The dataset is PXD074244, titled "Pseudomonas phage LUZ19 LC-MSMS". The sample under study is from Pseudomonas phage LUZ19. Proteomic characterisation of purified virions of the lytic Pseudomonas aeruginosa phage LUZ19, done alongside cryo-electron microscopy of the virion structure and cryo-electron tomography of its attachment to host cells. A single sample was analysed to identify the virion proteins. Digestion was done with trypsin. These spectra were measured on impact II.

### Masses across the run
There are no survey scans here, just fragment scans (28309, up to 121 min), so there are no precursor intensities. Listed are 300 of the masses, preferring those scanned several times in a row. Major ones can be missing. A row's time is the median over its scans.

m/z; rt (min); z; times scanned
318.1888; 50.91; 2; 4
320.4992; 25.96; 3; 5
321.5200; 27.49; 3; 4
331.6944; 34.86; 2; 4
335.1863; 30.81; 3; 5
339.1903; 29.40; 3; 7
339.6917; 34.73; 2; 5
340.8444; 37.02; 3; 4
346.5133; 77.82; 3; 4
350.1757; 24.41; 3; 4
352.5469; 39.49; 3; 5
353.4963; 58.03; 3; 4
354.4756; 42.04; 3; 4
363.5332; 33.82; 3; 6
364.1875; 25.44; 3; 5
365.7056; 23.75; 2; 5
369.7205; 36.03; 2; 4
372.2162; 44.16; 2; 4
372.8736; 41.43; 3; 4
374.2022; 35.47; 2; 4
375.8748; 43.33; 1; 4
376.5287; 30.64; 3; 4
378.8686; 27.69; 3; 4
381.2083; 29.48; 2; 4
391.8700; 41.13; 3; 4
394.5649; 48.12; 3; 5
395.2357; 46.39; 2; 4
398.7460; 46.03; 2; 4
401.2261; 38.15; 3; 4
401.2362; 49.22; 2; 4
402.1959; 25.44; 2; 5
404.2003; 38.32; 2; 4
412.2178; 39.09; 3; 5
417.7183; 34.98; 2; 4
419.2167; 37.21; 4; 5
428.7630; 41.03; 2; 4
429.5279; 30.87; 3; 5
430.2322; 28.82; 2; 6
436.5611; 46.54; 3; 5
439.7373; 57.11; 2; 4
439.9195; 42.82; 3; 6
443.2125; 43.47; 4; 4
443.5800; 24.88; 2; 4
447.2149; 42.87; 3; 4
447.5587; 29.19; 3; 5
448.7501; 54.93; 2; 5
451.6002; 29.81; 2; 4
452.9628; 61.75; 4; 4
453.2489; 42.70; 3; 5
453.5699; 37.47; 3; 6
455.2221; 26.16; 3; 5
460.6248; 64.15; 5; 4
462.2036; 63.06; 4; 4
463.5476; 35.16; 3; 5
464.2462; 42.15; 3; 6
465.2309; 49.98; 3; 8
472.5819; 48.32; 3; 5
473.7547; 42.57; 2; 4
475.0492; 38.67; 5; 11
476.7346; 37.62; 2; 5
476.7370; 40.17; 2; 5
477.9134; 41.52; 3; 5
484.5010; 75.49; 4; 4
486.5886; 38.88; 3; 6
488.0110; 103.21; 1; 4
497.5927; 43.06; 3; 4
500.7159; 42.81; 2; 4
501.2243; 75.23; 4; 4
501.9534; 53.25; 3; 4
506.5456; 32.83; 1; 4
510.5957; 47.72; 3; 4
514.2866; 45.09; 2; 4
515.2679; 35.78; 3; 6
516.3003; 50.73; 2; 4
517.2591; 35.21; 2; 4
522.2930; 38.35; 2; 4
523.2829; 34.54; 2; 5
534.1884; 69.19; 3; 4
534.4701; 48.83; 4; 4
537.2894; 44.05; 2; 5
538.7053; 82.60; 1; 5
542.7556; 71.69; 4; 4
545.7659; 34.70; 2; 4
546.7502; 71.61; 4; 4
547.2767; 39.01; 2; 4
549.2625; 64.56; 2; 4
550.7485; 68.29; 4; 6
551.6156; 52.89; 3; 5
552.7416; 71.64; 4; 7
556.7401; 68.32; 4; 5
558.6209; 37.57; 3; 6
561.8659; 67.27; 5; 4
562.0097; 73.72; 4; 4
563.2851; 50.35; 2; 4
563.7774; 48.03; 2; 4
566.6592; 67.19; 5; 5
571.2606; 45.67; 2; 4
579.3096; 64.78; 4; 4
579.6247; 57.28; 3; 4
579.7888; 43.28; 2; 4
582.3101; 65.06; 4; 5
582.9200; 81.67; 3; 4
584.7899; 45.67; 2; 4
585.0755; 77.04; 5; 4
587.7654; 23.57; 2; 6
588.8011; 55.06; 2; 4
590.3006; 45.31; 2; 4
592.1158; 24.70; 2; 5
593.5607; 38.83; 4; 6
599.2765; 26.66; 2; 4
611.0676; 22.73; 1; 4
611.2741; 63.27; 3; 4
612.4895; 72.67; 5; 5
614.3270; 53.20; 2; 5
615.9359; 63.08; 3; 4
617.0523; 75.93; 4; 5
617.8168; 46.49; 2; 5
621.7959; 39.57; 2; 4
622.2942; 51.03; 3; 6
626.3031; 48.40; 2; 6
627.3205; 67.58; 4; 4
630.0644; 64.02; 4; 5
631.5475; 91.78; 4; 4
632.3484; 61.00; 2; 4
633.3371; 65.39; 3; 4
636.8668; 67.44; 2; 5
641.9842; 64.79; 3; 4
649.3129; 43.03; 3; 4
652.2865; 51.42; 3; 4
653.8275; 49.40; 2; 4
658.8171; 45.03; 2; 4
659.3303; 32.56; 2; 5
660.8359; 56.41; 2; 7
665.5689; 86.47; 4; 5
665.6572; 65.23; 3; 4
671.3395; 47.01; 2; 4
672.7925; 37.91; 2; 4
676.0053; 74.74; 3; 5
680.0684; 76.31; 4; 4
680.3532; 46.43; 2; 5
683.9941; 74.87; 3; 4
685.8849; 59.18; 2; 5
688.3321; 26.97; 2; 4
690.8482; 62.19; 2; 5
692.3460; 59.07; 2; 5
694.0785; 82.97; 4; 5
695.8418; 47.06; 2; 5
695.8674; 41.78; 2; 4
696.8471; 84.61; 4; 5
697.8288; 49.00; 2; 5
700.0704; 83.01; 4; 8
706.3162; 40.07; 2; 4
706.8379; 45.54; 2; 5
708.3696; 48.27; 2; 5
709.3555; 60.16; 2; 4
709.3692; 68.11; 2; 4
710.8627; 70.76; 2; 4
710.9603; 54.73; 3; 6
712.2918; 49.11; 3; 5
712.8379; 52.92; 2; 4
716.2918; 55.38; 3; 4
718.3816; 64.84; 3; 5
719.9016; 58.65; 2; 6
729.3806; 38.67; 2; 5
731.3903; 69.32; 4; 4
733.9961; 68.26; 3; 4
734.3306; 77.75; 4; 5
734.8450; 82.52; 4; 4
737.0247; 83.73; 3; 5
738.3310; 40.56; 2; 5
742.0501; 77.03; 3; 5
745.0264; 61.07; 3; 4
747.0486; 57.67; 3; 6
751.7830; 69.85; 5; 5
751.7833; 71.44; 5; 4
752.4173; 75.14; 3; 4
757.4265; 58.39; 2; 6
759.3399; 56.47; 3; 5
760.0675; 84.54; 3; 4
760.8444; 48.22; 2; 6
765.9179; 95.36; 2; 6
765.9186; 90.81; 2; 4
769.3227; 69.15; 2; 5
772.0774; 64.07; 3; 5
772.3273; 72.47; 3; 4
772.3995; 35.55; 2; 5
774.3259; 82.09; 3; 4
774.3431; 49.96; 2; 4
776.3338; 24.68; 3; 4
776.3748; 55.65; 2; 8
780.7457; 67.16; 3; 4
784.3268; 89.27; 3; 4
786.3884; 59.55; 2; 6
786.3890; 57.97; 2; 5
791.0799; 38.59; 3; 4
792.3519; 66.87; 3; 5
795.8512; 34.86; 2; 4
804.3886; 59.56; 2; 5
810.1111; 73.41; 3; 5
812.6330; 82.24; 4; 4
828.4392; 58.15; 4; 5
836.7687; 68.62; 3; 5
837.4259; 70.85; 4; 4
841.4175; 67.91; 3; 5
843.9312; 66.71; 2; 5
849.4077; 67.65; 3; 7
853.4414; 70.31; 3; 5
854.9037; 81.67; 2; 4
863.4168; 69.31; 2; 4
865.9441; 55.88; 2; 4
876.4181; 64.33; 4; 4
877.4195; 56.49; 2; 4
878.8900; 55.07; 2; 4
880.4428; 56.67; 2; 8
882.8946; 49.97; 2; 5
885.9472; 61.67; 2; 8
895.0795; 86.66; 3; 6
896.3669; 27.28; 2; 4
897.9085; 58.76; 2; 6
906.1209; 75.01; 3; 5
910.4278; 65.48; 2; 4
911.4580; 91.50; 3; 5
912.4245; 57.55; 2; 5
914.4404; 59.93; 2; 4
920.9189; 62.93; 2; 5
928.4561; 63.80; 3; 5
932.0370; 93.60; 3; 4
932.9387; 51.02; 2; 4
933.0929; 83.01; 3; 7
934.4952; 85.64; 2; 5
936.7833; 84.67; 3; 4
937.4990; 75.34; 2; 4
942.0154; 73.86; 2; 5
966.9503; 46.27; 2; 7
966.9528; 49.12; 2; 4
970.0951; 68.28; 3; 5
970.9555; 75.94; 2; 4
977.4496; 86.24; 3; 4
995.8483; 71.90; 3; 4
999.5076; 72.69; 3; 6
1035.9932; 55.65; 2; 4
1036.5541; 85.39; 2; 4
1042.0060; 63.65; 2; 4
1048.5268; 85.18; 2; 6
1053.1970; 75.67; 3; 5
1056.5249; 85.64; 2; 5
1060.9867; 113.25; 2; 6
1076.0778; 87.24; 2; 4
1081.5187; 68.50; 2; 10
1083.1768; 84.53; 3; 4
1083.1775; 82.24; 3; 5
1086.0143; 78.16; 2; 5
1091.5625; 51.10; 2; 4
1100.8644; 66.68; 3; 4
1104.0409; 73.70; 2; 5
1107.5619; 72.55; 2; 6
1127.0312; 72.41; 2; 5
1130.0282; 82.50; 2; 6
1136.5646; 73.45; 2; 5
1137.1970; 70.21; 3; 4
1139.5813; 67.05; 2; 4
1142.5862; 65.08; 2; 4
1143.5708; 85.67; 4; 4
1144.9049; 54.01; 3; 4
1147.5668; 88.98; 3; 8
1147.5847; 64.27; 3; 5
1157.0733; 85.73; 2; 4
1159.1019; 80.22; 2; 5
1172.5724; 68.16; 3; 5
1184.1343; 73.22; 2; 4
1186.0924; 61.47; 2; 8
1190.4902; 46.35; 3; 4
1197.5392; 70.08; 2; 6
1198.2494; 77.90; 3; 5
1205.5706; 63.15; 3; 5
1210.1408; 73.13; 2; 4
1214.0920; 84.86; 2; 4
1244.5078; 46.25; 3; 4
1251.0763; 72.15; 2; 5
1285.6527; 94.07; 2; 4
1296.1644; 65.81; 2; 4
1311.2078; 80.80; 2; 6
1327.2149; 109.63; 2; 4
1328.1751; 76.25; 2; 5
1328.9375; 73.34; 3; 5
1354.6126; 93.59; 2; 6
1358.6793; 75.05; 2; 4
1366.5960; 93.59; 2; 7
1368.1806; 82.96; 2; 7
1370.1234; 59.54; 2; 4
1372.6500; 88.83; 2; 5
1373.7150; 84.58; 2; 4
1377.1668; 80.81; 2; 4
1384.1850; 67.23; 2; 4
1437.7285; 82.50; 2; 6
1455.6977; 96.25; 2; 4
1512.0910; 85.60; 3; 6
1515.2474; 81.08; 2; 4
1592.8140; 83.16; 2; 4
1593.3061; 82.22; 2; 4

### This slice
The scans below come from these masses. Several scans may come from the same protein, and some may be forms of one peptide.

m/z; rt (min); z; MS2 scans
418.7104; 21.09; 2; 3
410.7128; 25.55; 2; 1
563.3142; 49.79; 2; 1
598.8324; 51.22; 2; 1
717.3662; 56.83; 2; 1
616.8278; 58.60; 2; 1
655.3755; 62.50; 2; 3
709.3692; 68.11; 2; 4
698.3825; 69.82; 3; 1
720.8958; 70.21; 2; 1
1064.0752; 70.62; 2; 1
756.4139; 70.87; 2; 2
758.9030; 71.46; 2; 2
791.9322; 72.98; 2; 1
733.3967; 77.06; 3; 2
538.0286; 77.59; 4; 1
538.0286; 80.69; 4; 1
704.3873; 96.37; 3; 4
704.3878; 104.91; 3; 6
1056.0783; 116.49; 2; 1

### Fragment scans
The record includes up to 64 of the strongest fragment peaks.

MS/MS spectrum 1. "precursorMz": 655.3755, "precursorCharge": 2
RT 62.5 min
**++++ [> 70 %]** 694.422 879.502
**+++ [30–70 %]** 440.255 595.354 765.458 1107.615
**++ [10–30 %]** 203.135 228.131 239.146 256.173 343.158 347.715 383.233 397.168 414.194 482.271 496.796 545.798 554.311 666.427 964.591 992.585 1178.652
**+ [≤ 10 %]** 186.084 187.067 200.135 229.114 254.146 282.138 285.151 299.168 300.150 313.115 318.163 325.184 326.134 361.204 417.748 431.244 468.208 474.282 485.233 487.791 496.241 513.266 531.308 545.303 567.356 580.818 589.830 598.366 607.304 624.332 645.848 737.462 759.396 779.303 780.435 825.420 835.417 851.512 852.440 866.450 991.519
Peptide candidates: {"VRPELVANLDAL": "almost certain"}
From: Phage particle protein (gp48, A9J7E5)
Fragment annotation: y3 at 318.163, y4 at 431.244, b2 at 256.173, b4 at 482.271, b5 at 595.354, b6 at 694.422, b6^2+ at 347.715, b7 at 765.458, b7^2+ at 383.233, b8 at 879.502, b8^2+ at 440.255, b9 at 992.585, b9^2+ at 496.796, b10 at 1107.615, b10^2+ at 554.311, b11 at 1178.652, b11^2+ at 589.830, b9-18^2+ at 487.791, b10-17^2+ at 545.798, b11-18^2+ at 580.818, a5 at 567.356, a6 at 666.427, a7 at 737.462, a8 at 851.512, a9 at 964.591, internal ANL at 299.168, internal NLD at 343.158, internal ANLD at 414.194, internal PELVAN at 624.332

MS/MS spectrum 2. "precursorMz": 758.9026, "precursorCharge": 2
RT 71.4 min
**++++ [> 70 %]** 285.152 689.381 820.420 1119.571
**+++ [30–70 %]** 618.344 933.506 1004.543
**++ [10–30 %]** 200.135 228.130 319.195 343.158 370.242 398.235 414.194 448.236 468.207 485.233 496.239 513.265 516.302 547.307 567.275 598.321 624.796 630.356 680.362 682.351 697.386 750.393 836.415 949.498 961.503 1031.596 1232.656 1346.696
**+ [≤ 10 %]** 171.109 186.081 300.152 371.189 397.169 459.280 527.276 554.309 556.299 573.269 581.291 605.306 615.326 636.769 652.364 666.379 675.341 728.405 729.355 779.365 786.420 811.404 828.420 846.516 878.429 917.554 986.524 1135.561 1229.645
Peptide candidates: {"VANLDALMAAVETAK": "almost certain"}
From: Phage particle protein (gp48, A9J7E5)
Fragment annotation: y3 at 319.195, y4 at 448.236, y5 at 547.307, y6 at 618.344, y7 at 689.381, y8 at 820.420, y9 at 933.506, y10 at 1004.543, y11 at 1119.571, y12 at 1232.656, y13 at 1346.696, b3 at 285.152, b4 at 398.235, b5 at 513.265, b7 at 697.386, b8 at 828.420, y10-18 at 986.524, b5-17 at 496.239, b6-17 at 567.275, b7-17 at 680.362, b8-17 at 811.404, a4 at 370.242, precursor-17^2+ at 750.393, internal LDA at 300.152, internal NLD at 343.158, internal AAVE at 371.189, internal ANLD at 414.194

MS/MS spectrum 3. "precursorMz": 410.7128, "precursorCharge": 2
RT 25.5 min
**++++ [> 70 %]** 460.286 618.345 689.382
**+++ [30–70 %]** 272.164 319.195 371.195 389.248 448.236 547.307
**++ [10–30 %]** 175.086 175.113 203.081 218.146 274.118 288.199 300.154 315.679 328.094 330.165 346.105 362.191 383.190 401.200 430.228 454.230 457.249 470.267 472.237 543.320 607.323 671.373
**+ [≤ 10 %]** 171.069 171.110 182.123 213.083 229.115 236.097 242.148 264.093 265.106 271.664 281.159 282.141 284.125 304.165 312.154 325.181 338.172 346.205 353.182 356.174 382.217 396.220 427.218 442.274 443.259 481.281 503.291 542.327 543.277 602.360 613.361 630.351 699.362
Relative to scan 2, this peptide measures about 696.38 Da lighter. The peaks in common include that scan's y3, y4, y5, y6 and y7.
Peptide candidates: {"MAAVETAK": "almost certain"}
From: Phage particle protein (gp48, A9J7E5)
Fragment annotation: y2 at 218.146, y3 at 319.195, y4 at 448.236, y5 at 547.307, y6 at 618.345, y7 at 689.382, b2 at 203.081, b3 at 274.118, y4-18 at 430.228, y7-18 at 671.373, a2 at 175.086, internal AAV at 242.148, internal AVE-18 at 282.141, internal AVE at 300.154, internal VET-18 at 312.154, internal VET at 330.165, internal AVET at 401.200

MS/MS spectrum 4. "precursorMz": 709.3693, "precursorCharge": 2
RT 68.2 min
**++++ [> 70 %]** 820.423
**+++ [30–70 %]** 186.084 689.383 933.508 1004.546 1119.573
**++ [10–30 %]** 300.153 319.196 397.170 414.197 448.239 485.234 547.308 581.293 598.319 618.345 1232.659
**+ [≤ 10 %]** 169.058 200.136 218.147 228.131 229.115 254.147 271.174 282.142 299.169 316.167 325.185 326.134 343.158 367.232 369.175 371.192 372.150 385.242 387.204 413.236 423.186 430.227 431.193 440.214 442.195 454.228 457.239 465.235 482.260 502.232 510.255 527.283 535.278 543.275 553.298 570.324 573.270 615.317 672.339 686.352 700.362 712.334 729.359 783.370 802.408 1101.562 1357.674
Compared with scan 2, this peptide measures about 99.07 Da lighter. Shared peaks include that scan's y5, y6, y7, y8, y9, y10, y11 and y12. Shifted by that mass: that scan's b3 to 186.084 (b2 here), b4 to 299.169 (b3 here), b5 to 414.197 (b4 here), b7 to 598.319 (b6 here), b8 to 729.359 (b7 here).
Peptide candidates: {"ANLDALMAAVETAK": "almost certain"}
From: Phage particle protein (gp48, A9J7E5)
Fragment annotation: y2 at 218.147, y3 at 319.196, y4 at 448.239, y5 at 547.308, y6 at 618.345, y7 at 689.383, y8 at 820.423, y9 at 933.508, y10 at 1004.546, y11 at 1119.573, y12 at 1232.659, b2 at 186.084, b3 at 299.169, b4 at 414.197, b5 at 485.234, b6 at 598.319, b7 at 729.359, y4-18 at 430.227, y8-18 at 802.408, y11-18 at 1101.562, b2-17 at 169.058, b3-17 at 282.142, b4-17 at 397.170, b6-17 at 581.293, b7-17 at 712.334, b8-17 at 783.370, a3 at 271.174, a5 at 457.239, a6 at 570.324, precursor-18^2+ at 700.362, internal LDA at 300.153, internal ALM at 316.167, internal NLD at 343.158, internal AAVE at 371.192, internal ALMA at 387.204, internal LDAL at 413.236, internal DALM at 431.193

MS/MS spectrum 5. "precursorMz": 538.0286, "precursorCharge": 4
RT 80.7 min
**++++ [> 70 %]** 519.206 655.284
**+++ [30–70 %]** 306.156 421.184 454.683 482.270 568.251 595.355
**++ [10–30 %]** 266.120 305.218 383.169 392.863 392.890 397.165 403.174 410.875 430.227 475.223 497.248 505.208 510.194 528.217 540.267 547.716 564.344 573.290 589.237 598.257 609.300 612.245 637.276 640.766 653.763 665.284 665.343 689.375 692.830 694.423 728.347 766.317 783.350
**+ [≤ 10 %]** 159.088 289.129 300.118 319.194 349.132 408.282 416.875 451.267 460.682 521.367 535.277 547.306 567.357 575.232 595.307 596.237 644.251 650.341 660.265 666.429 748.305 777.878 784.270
Peptide candidates: {"VRPELVANLDALMAAVETAK and a calcium ion in place of two protons (+37.947 Da), position not fixed by the fragments": "about even"}
From: Phage particle protein (gp48, A9J7E5), if the peptide is right
Fragment annotation: y3 at 319.194, y5 at 547.306, y7 at 689.375, y13^2+ at 692.830, y14^2+ at 728.347, y15^2+ at 777.878, b4 at 482.270, b5 at 595.355, b6 at 694.423, b10^2+ at 573.290, b12^2+ at 665.343, y4-18 at 430.227, a5 at 567.357, a6 at 666.429

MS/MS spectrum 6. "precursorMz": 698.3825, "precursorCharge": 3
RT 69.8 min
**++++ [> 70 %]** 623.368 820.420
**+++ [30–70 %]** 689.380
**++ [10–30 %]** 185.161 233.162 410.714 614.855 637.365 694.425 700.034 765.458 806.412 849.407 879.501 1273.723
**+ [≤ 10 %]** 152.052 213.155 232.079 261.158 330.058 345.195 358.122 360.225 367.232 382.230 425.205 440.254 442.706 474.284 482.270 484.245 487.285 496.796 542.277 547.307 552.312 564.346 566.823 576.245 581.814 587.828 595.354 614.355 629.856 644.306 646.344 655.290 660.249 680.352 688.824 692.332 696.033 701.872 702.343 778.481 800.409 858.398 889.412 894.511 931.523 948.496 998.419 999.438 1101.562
Peptide candidates: {"VRPELVANLD(-18.01)ALMAAVETAK": "about even"}
From: Phage particle protein (gp48, A9J7E5), if the peptide is right
Fragment annotation: y5 at 547.307, y7 at 689.380, y7^2+ at 345.195, y8 at 820.420, y8^2+ at 410.714, y11 at 1101.562, b4 at 482.270, b5 at 595.354, b6 at 694.425, b7 at 765.458, b8 at 879.501, b8^2+ at 440.254, b9^2+ at 496.796, b12 at 1273.723, b12^2+ at 637.365, y11-18^2+ at 542.277

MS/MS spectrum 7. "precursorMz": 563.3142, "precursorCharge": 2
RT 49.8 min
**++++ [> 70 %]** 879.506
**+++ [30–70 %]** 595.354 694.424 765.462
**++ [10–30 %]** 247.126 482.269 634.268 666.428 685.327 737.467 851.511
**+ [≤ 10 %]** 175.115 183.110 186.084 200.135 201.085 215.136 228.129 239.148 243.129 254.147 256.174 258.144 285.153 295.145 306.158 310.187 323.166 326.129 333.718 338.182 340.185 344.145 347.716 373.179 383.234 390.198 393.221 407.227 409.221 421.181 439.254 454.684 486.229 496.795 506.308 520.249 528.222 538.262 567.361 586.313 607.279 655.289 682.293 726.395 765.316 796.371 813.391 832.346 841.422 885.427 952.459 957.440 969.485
Relative to scan 1, the neutral mass is about 184.12 Da lighter. The peaks in common include scan 1's b4, b5, b6, b6^2+, b7, b7^2+, b8 and b9^2+. Shifted by that mass: that scan's y4 to 247.126 (y2 here).
Peptide candidates: {"VRPELVANLD": "almost certain"}
From: Phage particle protein (gp48, A9J7E5)
Fragment annotation: y2 at 247.126, b2 at 256.174, b4 at 482.269, b5 at 595.354, b6 at 694.424, b6^2+ at 347.716, b7 at 765.462, b7^2+ at 383.234, b8 at 879.506, b9^2+ at 496.795, y3-17 at 344.145, b2-17 at 239.148, a5 at 567.361, a6 at 666.428, a7 at 737.467, a8 at 851.511, internal VAN at 285.153, internal PEL at 340.185, internal PELV at 439.254

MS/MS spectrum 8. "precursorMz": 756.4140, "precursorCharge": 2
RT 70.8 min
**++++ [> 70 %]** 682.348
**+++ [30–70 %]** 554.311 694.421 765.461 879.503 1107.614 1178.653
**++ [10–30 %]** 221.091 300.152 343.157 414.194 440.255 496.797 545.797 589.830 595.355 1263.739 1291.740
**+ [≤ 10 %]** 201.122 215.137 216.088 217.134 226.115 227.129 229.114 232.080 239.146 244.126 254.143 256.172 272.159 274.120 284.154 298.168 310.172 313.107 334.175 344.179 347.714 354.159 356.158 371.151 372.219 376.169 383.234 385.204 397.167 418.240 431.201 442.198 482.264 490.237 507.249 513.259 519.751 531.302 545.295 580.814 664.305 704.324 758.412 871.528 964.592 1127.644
Against scan 1, the neutral mass is about 202.08 Da heavier. Recurring here: scan 1's b7^2+, b8, b8^2+, b9^2+, b10, b10^2+, b11 and b11^2+.
Peptide candidates: {"VRPELVANLDALMA": "almost certain"}
From: Phage particle protein (gp48, A9J7E5)
Fragment annotation: y3 at 334.175, b5 at 595.355, b6 at 694.421, b7 at 765.461, b7^2+ at 383.234, b8 at 879.503, b8^2+ at 440.255, b9^2+ at 496.797, b10 at 1107.614, b10^2+ at 554.311, b11 at 1178.653, b11^2+ at 589.830, b12 at 1291.740, b10-17^2+ at 545.797, a12 at 1263.739

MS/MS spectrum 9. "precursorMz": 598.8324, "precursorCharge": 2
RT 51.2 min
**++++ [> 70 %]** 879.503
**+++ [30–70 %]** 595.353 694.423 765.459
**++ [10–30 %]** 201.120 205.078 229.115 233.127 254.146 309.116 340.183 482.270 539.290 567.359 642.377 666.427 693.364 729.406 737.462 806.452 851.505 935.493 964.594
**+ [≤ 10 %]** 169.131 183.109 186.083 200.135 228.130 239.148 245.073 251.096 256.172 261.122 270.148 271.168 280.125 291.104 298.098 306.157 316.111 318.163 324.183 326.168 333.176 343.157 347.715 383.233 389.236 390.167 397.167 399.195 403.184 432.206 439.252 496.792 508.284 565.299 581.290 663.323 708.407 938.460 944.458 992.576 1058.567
Compared with scan 7, the neutral mass is about 71.04 Da heavier. Shared peaks include that scan's b4, b5, b6, b6^2+, b7, b7^2+, b8 and b9^2+. Shifted by that mass: scan 7's y2 to 318.163 (y3 here).
Peptide candidates: {"VRPELVANLDA": "almost certain"}
From: Phage particle protein (gp48, A9J7E5)
Fragment annotation: y2 at 205.078, y3 at 318.163, y4 at 432.206, b2 at 256.172, b4 at 482.270, b5 at 595.353, b6 at 694.423, b6^2+ at 347.715, b7 at 765.459, b7^2+ at 383.233, b8 at 879.503, b9 at 992.576, b9^2+ at 496.792, b2-17 at 239.148, a5 at 567.359, a6 at 666.427, a7 at 737.462, a8 at 851.505, a9 at 964.594, internal LD at 229.115, internal PEL at 340.183, internal NLD at 343.157, internal PELV at 439.252

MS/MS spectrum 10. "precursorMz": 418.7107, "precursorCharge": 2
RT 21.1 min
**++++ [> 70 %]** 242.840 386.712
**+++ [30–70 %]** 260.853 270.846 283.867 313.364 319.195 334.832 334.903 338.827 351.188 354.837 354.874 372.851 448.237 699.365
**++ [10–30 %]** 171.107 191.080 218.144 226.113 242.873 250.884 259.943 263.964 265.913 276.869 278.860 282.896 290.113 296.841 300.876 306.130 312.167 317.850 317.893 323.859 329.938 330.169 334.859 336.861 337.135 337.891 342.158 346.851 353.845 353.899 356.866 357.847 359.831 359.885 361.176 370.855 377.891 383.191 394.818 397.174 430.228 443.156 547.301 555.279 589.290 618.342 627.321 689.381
Relative to scan 3, this peptide measures about 16.00 Da heavier. The peaks in common include that scan's y2, y3, y4, y5, y6 and y7. Shifted by that mass: that scan's b3 to 290.113.
Peptide candidates: {"M(+15.99)AAVETAK": "highly likely"}
From: Phage particle protein (gp48, A9J7E5)
Fragment annotation: y2 at 218.144, y3 at 319.195, y4 at 448.237, y5 at 547.301, y6 at 618.342, y7 at 689.381, b3 at 290.113, y4-18 at 430.228, a2 at 191.080, precursor-64^2+ at 386.712

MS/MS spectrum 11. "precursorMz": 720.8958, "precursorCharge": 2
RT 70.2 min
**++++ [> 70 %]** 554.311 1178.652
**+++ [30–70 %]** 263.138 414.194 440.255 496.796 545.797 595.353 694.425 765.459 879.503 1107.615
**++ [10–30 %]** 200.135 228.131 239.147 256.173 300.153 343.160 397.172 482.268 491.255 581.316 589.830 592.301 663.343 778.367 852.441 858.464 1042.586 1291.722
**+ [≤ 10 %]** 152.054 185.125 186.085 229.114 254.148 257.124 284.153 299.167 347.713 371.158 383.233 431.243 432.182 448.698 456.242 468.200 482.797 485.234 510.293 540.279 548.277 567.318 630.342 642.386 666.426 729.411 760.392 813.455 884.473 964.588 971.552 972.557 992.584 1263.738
Against scan 8, this peptide measures about 71.04 Da lighter. Recurring here: that scan's b8, b8^2+, b9^2+, b10, b10^2+, b11, b11^2+ and b12. Moved by the same mass: scan 8's y3 to 263.138 (y2 here).
Peptide candidates: {"VRPELVANLDALM": "almost certain"}
From: Phage particle protein (gp48, A9J7E5)
Fragment annotation: y2 at 263.138, b2 at 256.173, b4 at 482.268, b5 at 595.353, b6 at 694.425, b6^2+ at 347.713, b7 at 765.459, b7^2+ at 383.233, b8 at 879.503, b8^2+ at 440.255, b9 at 992.584, b9^2+ at 496.796, b10 at 1107.615, b10^2+ at 554.311, b11 at 1178.652, b11^2+ at 589.830, b12 at 1291.722, b2-17 at 239.147, b8-18^2+ at 431.243, b10-17^2+ at 545.797, b11-17^2+ at 581.316, a6 at 666.426, a9 at 964.588, a12 at 1263.738, internal AN at 186.085, internal LDA at 300.153, internal NLD at 343.160, internal ANLD at 414.194, internal PELVA at 510.293

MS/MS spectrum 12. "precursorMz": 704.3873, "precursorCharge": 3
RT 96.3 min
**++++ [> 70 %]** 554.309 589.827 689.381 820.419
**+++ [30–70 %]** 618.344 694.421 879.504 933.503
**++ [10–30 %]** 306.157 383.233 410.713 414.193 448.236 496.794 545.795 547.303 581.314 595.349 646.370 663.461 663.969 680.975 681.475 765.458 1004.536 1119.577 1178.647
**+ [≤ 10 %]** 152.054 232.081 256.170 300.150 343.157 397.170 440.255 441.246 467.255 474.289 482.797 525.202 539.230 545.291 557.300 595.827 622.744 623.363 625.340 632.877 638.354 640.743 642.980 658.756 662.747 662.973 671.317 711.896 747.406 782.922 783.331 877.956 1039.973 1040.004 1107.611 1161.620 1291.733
Compared with scan 2, the neutral mass is about 594.35 Da heavier. The peaks in common include that scan's y4, y5, y6, y7, y8, y9, y10 and y11. Shifted by that mass: scan 2's b3 to 879.504 (b8 here), b5 to 1107.611 (b10 here), b7 to 1291.733 (b12 here).
Peptide candidates: {"VRPELVANLDALMAAVETAK": "almost certain"}
From: Phage particle protein (gp48, A9J7E5)
Fragment annotation: y4 at 448.236, y5 at 547.303, y6 at 618.344, y7 at 689.381, y8 at 820.419, y8^2+ at 410.713, y9 at 933.503, y9^2+ at 467.255, y10 at 1004.536, y11 at 1119.577, b5 at 595.349, b6 at 694.421, b7 at 765.458, b7^2+ at 383.233, b8 at 879.504, b8^2+ at 440.255, b9^2+ at 496.794, b10 at 1107.611, b10^2+ at 554.309, b11 at 1178.647, b11^2+ at 589.827, b12 at 1291.733, b12^2+ at 646.370, b13^2+ at 711.896, b14^2+ at 747.406, b15^2+ at 782.922, b10-17^2+ at 545.795, b11-17 at 1161.620, b11-17^2+ at 581.314, internal NLD at 343.157, internal ANLD at 414.193

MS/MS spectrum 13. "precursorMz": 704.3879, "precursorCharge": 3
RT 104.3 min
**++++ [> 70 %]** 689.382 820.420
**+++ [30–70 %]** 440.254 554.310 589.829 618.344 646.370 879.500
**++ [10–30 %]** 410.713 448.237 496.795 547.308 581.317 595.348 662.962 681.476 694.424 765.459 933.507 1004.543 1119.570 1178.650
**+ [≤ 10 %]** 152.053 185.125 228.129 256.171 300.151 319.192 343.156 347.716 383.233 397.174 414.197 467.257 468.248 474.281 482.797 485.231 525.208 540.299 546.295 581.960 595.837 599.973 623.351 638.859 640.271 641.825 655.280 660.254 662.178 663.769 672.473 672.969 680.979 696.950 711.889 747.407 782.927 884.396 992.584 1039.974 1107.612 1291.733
Same precursor as scan 12, but 8 min later. Shared peaks include scan 12's y6, y7, y8, y8^2+, y9, y9^2+, y10 and y11.
Peptide candidates: {"VRPELVANLDALMAAVETAK": "almost certain"}
From: Phage particle protein (gp48, A9J7E5)
Fragment annotation: y3 at 319.192, y4 at 448.237, y5 at 547.308, y6 at 618.344, y7 at 689.382, y8 at 820.420, y8^2+ at 410.713, y9 at 933.507, y9^2+ at 467.257, y10 at 1004.543, y11 at 1119.570, b5 at 595.348, b6 at 694.424, b6^2+ at 347.716, b7 at 765.459, b7^2+ at 383.233, b8 at 879.500, b8^2+ at 440.254, b9 at 992.584, b9^2+ at 496.795, b10 at 1107.612, b10^2+ at 554.310, b11 at 1178.650, b11^2+ at 589.829, b12 at 1291.733, b12^2+ at 646.370, b13^2+ at 711.889, b14^2+ at 747.407, b15^2+ at 782.927, b11-17^2+ at 581.317, internal ANLD at 414.197

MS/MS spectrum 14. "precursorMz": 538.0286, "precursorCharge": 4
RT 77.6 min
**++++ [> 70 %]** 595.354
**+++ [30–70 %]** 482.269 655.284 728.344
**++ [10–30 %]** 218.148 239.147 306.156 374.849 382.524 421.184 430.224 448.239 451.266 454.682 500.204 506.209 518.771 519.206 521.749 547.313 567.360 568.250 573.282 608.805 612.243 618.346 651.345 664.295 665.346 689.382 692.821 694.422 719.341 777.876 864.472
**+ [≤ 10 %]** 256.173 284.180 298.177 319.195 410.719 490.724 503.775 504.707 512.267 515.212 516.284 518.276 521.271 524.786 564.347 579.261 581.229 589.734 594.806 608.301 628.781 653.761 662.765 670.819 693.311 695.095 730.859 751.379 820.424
Compared with scan 13, this peptide measures about 37.94 Da heavier. Recurring here: that scan's b6, y3, y4, y5, y6, y7, y8 and y8^2+. Moved by the same mass, divided by the ion's charge: that scan's b10^2+ to 573.282, b11^2+ to 608.805, b12^2+ to 665.346, b13^2+ to 730.859.
Peptide candidates: {"VRPELVANLDALMAAVETAK with a calcium ion in place of two protons (+37.947 Da) (unlocalised)": "highly likely"}
From: Phage particle protein (gp48, A9J7E5)
Fragment annotation: y2 at 218.148, y3 at 319.195, y4 at 448.239, y5 at 547.313, y6 at 618.346, y7 at 689.382, y8 at 820.424, y8^2+ at 410.719, y11^2+ at 579.261, y13^2+ at 692.821, y14^2+ at 728.344, y15^2+ at 777.876, b2 at 256.173, b4 at 482.269, b5 at 595.354, b5^2+ at 298.177, b6 at 694.422, b10^2+ at 573.282, b11^2+ at 608.805, b12^2+ at 665.346, b13^2+ at 730.859, y4-18 at 430.224, y14-18^2+ at 719.341, b2-17 at 239.147, a5 at 567.360

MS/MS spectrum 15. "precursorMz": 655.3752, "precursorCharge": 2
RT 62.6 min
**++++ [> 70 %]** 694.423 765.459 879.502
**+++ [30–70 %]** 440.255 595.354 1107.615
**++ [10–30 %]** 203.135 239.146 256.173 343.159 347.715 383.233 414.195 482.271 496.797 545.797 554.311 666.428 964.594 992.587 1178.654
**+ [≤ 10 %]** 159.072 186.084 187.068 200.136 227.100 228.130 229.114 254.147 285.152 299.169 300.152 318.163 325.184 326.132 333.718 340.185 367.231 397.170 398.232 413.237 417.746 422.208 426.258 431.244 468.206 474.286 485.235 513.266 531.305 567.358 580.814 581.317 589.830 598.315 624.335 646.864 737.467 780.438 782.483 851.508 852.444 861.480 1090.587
The same precursor as scan 1 and at about the same time. The peaks in common include scan 1's b9, b9^2+, b10, b10^2+, b11, b11^2+, y3 and y4.
Peptide candidates: {"VRPELVANLDAL": "almost certain"}
From: Phage particle protein (gp48, A9J7E5)
Fragment annotation: y2 at 203.135, y3 at 318.163, y4 at 431.244, b2 at 256.173, b4 at 482.271, b5 at 595.354, b6 at 694.423, b6^2+ at 347.715, b7 at 765.459, b7^2+ at 383.233, b8 at 879.502, b8^2+ at 440.255, b9 at 992.587, b9^2+ at 496.797, b10 at 1107.615, b10^2+ at 554.311, b11 at 1178.654, b11^2+ at 589.830, y3-18 at 300.152, y4-18 at 413.237, y6-18 at 598.315, b2-17 at 239.146, b10-17 at 1090.587, b10-17^2+ at 545.797, b11-17^2+ at 581.317, a5 at 567.358, a6 at 666.428, a7 at 737.467, a8 at 851.508, a9 at 964.594, precursor-17^2+ at 646.864, internal PE at 227.100, internal ANL at 299.169, internal PEL at 340.185, internal NLD at 343.159, internal ANLD at 414.195, internal PELVAN at 624.335

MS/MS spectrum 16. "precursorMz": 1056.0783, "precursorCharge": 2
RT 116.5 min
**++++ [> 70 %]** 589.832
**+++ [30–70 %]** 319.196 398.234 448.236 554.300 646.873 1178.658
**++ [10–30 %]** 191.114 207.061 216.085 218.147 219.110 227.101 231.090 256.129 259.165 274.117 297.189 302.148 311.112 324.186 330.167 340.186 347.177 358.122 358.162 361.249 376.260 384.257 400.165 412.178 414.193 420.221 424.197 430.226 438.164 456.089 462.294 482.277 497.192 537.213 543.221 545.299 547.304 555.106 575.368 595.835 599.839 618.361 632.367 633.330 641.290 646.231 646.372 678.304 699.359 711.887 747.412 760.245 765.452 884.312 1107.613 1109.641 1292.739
Same neutral mass as scan 13, at another charge, but 12 min later. The peaks in common include that scan's b11, b11^2+, b12^2+, b13^2+, b14^2+, y3, y4 and y5.
Peptide candidates: {"VRPELVANLDALMAAVETAK": "almost certain"}
From: Phage particle protein (gp48, A9J7E5)
Fragment annotation: y2 at 218.147, y3 at 319.196, y4 at 448.236, y5 at 547.304, b4 at 482.277, b7 at 765.452, b10 at 1107.613, b11 at 1178.658, b11^2+ at 589.832, b12^2+ at 646.372, b13^2+ at 711.887, b14^2+ at 747.412, y4-18 at 430.226, b10-18^2+ at 545.299, internal VET at 330.167, internal PEL at 340.186

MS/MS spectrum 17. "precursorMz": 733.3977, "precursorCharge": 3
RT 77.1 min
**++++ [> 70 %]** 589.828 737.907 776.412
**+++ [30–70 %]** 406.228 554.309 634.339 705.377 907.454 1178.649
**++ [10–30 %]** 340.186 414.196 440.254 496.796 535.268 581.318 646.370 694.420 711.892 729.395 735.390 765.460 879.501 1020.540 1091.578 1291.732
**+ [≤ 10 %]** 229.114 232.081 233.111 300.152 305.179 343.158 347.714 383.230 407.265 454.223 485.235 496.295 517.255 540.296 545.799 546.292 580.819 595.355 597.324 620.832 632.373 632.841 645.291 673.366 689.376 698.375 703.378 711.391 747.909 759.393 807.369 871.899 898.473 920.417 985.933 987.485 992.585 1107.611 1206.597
Relative to scan 16, the neutral mass is about 87.03 Da heavier. Shared peaks include scan 16's b7, b10, b11, b11^2+ and b12^2+.
Peptide candidates: {"VRPELVANLDALM(+15.99)AAVETAKA": "highly likely"}
From: Phage particle protein (gp48, A9J7E5)
Fragment annotation: y7 at 689.376, y9 at 907.454, y10 at 1020.540, y11 at 1091.578, y11^2+ at 546.292, y12 at 1206.597, b5 at 595.355, b6 at 694.420, b6^2+ at 347.714, b7 at 765.460, b7^2+ at 383.230, b8 at 879.501, b8^2+ at 440.254, b9 at 992.585, b9^2+ at 496.796, b10 at 1107.611, b10^2+ at 554.309, b11 at 1178.649, b11^2+ at 589.828, b12 at 1291.732, b12^2+ at 646.370, b10-17^2+ at 545.799, b11-18^2+ at 580.819, b11-17^2+ at 581.318, internal LDA at 300.152, internal PEL at 340.186, internal NLD at 343.158, internal ANLD at 414.196

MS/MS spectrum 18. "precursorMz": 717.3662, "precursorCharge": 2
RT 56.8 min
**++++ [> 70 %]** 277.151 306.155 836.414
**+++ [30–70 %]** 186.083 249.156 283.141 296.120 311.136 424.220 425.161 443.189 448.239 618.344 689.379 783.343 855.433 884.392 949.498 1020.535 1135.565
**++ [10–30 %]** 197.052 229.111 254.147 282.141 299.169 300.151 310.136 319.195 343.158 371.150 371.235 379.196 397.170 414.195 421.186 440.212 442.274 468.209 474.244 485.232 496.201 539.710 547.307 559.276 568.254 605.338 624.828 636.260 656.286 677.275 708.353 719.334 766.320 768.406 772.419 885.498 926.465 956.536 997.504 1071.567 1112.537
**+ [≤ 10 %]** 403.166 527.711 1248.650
Relative to scan 4, this peptide measures about 15.99 Da heavier. The peaks in common include that scan's b3, b4, b5, y3, y4, y5, y6 and y7. Moved by the same mass: scan 4's y8 to 836.414, y9 to 949.498, y10 to 1020.535, y11 to 1135.565, y12 to 1248.650.
Peptide candidates: {"ANLDALM(+15.99)AAVETAK": "almost certain"}
From: Phage particle protein (gp48, A9J7E5)
Fragment annotation: y3 at 319.195, y4 at 448.239, y5 at 547.307, y6 at 618.344, y7 at 689.379, y8 at 836.414, y9 at 949.498, y10 at 1020.535, y11 at 1135.565, y12 at 1248.650, y12^2+ at 624.828, b3 at 299.169, b4 at 414.195, b5 at 485.232, y8-64 at 772.419, y9-64 at 885.498, y10-64 at 956.536, y11-64 at 1071.567, y11-18^2+ at 559.276, b3-17 at 282.141, b4-17 at 397.170, b5-17 at 468.209, precursor-18^2+ at 708.353, internal NLD at 343.158

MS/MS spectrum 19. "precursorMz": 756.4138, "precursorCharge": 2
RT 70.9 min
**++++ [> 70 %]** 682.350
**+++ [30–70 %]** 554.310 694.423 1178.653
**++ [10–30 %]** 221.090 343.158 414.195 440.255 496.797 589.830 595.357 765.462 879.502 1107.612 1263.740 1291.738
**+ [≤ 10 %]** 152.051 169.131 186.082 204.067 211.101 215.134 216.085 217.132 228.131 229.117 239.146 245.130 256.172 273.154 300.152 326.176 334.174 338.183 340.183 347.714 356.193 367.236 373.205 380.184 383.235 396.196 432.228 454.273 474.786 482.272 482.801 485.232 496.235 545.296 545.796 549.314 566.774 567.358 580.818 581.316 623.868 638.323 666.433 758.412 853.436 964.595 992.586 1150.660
The same precursor as scan 8 and at about the same time. The peaks in common include that scan's b8^2+, b9^2+, b10, b10^2+, b11, b11^2+, b12 and y3.
Peptide candidates: {"VRPELVANLDALMA": "almost certain"}
From: Phage particle protein (gp48, A9J7E5)
Fragment annotation: y3 at 334.174, b2 at 256.172, b4 at 482.272, b5 at 595.357, b6 at 694.423, b7 at 765.462, b7^2+ at 383.235, b8 at 879.502, b8^2+ at 440.255, b9 at 992.586, b9^2+ at 496.797, b10 at 1107.612, b10^2+ at 554.310, b11 at 1178.653, b11^2+ at 589.830, b12 at 1291.738, b2-17 at 239.146, b10-18^2+ at 545.296, b10-17^2+ at 545.796, b11-18^2+ at 580.818, b11-17^2+ at 581.316, a4 at 454.273, a5 at 567.358, a9 at 964.595, a11 at 1150.660, a12 at 1263.740, internal LD at 229.117, internal LM at 245.130, internal PEL at 340.183, internal NLD at 343.158, internal ANLD at 414.195

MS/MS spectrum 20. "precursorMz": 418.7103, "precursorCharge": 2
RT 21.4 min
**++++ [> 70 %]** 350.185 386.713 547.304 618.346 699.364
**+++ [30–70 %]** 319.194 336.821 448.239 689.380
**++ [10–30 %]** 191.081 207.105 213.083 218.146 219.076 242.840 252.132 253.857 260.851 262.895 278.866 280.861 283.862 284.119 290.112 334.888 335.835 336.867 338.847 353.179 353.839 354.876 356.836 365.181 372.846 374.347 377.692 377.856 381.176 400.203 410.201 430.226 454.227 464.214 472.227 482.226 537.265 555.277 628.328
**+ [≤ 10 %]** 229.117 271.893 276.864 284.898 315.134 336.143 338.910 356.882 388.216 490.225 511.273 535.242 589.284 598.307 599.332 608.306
The same precursor as scan 10 and at about the same time. Recurring here: scan 10's b3, y2, y3, y4, y5, y6 and y7.
Peptide candidates: {"M(+15.99)AAVETAK": "almost certain"}
From: Phage particle protein (gp48, A9J7E5)
Fragment annotation: y2 at 218.146, y3 at 319.194, y4 at 448.239, y5 at 547.304, y6 at 618.346, y7 at 689.380, b2 at 219.076, b3 at 290.112, y4-18 at 430.226, b5-64 at 454.227, a2 at 191.081, precursor-64^2+ at 386.713, precursor-17^2+ at 410.201

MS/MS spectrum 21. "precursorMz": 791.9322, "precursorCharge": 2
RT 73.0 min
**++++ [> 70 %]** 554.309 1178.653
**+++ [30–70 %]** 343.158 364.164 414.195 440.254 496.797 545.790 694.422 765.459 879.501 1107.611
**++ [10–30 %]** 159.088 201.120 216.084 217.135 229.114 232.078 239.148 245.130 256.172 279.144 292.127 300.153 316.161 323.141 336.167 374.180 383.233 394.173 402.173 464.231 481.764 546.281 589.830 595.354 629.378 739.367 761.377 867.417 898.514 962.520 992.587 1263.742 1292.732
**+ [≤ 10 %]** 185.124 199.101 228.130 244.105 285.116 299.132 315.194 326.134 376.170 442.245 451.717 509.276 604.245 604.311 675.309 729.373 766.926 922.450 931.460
Compared with scan 8, this peptide measures about 71.04 Da heavier. Recurring here: scan 8's b7^2+, b8, b8^2+, b9^2+, b10, b10^2+, b11 and b11^2+.
Peptide candidates: {"VRPELVANLDALMAA": "almost certain"}
From: Phage particle protein (gp48, A9J7E5)
Fragment annotation: b5 at 595.354, b6 at 694.422, b7 at 765.459, b7^2+ at 383.233, b8 at 879.501, b8^2+ at 440.254, b9 at 992.587, b9^2+ at 496.797, b10 at 1107.611, b10^2+ at 554.309, b11 at 1178.653, b11^2+ at 589.830, b2-17 at 239.148, b10-17^2+ at 545.790, internal LM-28 at 217.135, internal LM at 245.130, internal LDA at 300.153, internal NLD at 343.158, internal ANLD at 414.195

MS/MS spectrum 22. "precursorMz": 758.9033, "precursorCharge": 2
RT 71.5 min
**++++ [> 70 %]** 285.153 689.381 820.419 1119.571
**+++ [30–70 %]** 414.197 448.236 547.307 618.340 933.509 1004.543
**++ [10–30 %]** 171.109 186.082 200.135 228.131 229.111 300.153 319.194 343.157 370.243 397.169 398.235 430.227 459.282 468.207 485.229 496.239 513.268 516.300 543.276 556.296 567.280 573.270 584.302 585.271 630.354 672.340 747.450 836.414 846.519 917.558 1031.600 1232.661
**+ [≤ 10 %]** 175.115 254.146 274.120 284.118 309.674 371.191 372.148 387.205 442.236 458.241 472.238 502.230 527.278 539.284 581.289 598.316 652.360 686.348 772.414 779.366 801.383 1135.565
The same precursor as scan 2 and at about the same time. Shared peaks include scan 2's y5, y6, y7, y8, y9, y10, y11 and y12.
Peptide candidates: {"VANLDALMAAVETAK": "almost certain"}
From: Phage particle protein (gp48, A9J7E5)
Fragment annotation: y3 at 319.194, y4 at 448.236, y5 at 547.307, y6 at 618.340, y7 at 689.381, y8 at 820.419, y9 at 933.509, y10 at 1004.543, y11 at 1119.571, y12 at 1232.661, b2 at 171.109, b3 at 285.153, b4 at 398.235, b5 at 513.268, b6 at 584.302, y4-18 at 430.227, b5-17 at 496.239, b6-17 at 567.280, a4 at 370.243, internal MAA at 274.120, internal LDA at 300.153, internal NLD at 343.157, internal AAVE at 371.191, internal ALMA at 387.205, internal ANLD at 414.197

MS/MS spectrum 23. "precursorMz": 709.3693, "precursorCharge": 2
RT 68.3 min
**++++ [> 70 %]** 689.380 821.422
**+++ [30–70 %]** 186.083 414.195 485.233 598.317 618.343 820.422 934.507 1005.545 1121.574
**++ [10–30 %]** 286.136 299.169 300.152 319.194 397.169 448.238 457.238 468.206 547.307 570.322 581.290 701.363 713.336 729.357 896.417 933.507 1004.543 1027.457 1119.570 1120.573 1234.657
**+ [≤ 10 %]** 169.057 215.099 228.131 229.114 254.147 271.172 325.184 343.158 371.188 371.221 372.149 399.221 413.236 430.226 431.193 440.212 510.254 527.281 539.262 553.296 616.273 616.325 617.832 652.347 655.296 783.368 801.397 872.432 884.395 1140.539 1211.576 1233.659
The same precursor as scan 4 and at about the same time. Shared peaks include scan 4's y4, y5, y6, y7, y8, y9, y10 and y11.
Peptide candidates: {"ANLDALMAAVETAK": "almost certain"}
From: Phage particle protein (gp48, A9J7E5)
Fragment annotation: y3 at 319.194, y4 at 448.238, y5 at 547.307, y6 at 618.343, y7 at 689.380, y8 at 820.422, y9 at 933.507, y10 at 1004.543, y11 at 1119.570, b3 at 299.169, b4 at 414.195, b5 at 485.233, b6 at 598.317, b7 at 729.357, y4-18 at 430.226, b4-17 at 397.169, b5-17 at 468.206, b6-17 at 581.290, b8-17 at 783.368, a3 at 271.172, a5 at 457.238, a6 at 570.322, a7 at 701.363, internal LDA at 300.152, internal NLD at 343.158, internal AAVE at 371.188, internal LDAL at 413.236, internal DALM at 431.193

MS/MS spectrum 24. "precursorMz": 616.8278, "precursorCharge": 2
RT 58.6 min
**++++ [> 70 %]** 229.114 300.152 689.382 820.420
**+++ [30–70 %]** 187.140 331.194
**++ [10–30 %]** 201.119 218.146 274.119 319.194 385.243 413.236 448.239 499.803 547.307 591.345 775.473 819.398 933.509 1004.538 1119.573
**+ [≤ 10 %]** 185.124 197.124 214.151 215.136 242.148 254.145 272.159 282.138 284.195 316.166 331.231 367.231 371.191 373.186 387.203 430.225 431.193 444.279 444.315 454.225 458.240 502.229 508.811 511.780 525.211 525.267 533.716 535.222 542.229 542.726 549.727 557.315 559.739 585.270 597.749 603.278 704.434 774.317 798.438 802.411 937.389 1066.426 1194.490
Against scan 4, this peptide measures about 185.08 Da lighter. The peaks in common include that scan's y3, y4, y5, y7, y8, y9, y10 and y11. Shifted by that mass: that scan's b4 to 229.114 (b2 here), b5 to 300.152 (b3 here), b6 to 413.236 (b4 here).
Peptide candidates: {"LDALMAAVETAK": "almost certain"}
From: Phage particle protein (gp48, A9J7E5)
Fragment annotation: y2 at 218.146, y3 at 319.194, y4 at 448.239, y5 at 547.307, y7 at 689.382, y8 at 820.420, y9 at 933.509, y10 at 1004.538, y11 at 1119.573, b2 at 229.114, b3 at 300.152, b4 at 413.236, y4-18 at 430.225, y8-18 at 802.411, a3 at 272.159, a4 at 385.243, internal AAV at 242.148, internal MAA at 274.119, internal ALM at 316.166, internal AAVE at 371.191, internal MAAV at 373.186, internal ALMA at 387.203, internal DALM at 431.193

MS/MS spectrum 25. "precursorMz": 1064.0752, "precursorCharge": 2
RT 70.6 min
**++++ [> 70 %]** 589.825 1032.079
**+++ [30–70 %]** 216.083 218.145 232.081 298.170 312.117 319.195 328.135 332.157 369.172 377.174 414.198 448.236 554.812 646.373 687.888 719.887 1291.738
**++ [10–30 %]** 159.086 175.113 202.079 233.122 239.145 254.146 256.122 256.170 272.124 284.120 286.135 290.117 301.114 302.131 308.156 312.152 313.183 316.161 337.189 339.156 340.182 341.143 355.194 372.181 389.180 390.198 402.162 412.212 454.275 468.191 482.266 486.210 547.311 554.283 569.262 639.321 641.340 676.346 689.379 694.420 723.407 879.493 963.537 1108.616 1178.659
Relative to scan 16, the neutral mass is about 15.99 Da heavier. Shared peaks include that scan's b4, b11, b11^2+, b12^2+, y2, y3, y4 and y5. Moved by the same mass, divided by the ion's charge: that scan's b13^2+ to 719.887.
Peptide candidates: {"VRPELVANLDALM(+15.99)AAVETAK": "highly likely"}
From: Phage particle protein (gp48, A9J7E5)
Fragment annotation: y2 at 218.145, y3 at 319.195, y4 at 448.236, y5 at 547.311, y7 at 689.379, b4 at 482.266, b6 at 694.420, b8 at 879.493, b11 at 1178.659, b11^2+ at 589.825, b12 at 1291.738, b12^2+ at 646.373, b13^2+ at 719.887, b2-17 at 239.145, a4 at 454.275, precursor-64^2+ at 1032.079, internal ETA-18 at 284.120, internal M(+15.99)AA at 290.117, internal ETA at 302.131, internal PEL at 340.182, internal M(+15.99)AAV at 389.180, internal ANLD at 414.198

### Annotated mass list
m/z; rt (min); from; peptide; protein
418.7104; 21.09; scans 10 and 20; M(+15.99)AAVETAK; gp48
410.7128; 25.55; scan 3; MAAVETAK; gp48
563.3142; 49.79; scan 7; VRPELVANLD; gp48
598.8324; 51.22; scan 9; VRPELVANLDA; gp48
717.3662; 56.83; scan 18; ANLDALM(+15.99)AAVETAK; gp48
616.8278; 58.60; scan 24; LDALMAAVETAK; gp48
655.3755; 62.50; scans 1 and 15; VRPELVANLDAL; gp48
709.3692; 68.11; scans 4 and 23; ANLDALMAAVETAK; gp48
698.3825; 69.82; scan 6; VRPELVANLD(-18.01)ALMAAVETAK (only a guess); gp48, if the peptide is right
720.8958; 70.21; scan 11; VRPELVANLDALM; gp48
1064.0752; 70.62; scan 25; VRPELVANLDALM(+15.99)AAVETAK; gp48
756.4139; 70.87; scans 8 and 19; VRPELVANLDALMA; gp48
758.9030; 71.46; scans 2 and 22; VANLDALMAAVETAK; gp48
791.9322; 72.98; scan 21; VRPELVANLDALMAA; gp48
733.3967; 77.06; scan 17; VRPELVANLDALM(+15.99)AAVETAKA; gp48
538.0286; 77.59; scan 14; VRPELVANLDALMAAVETAK with a calcium ion in place of two protons (+37.947 Da); the site is not settled; gp48
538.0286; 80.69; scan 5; VRPELVANLDALMAAVETAK with a calcium ion in place of two protons (+37.947 Da); the site is not settled (only a guess); gp48, if the peptide is right
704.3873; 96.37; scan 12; VRPELVANLDALMAAVETAK; gp48
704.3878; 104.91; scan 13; VRPELVANLDALMAAVETAK; gp48
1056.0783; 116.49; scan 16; VRPELVANLDALMAAVETAK; gp48

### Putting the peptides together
- Scans 1, 2, 3, 4, 7, 8, 9, 10, 11, 12, 13, 14, 15, 16, 17, 18, 19, 20, 21, 22, 23, 24 and 25: 12 peptides of Phage particle protein (gp48, A9J7E5). These scans cover residues 57-77 of its 81 residues. Scans 5 and 6 may belong here too.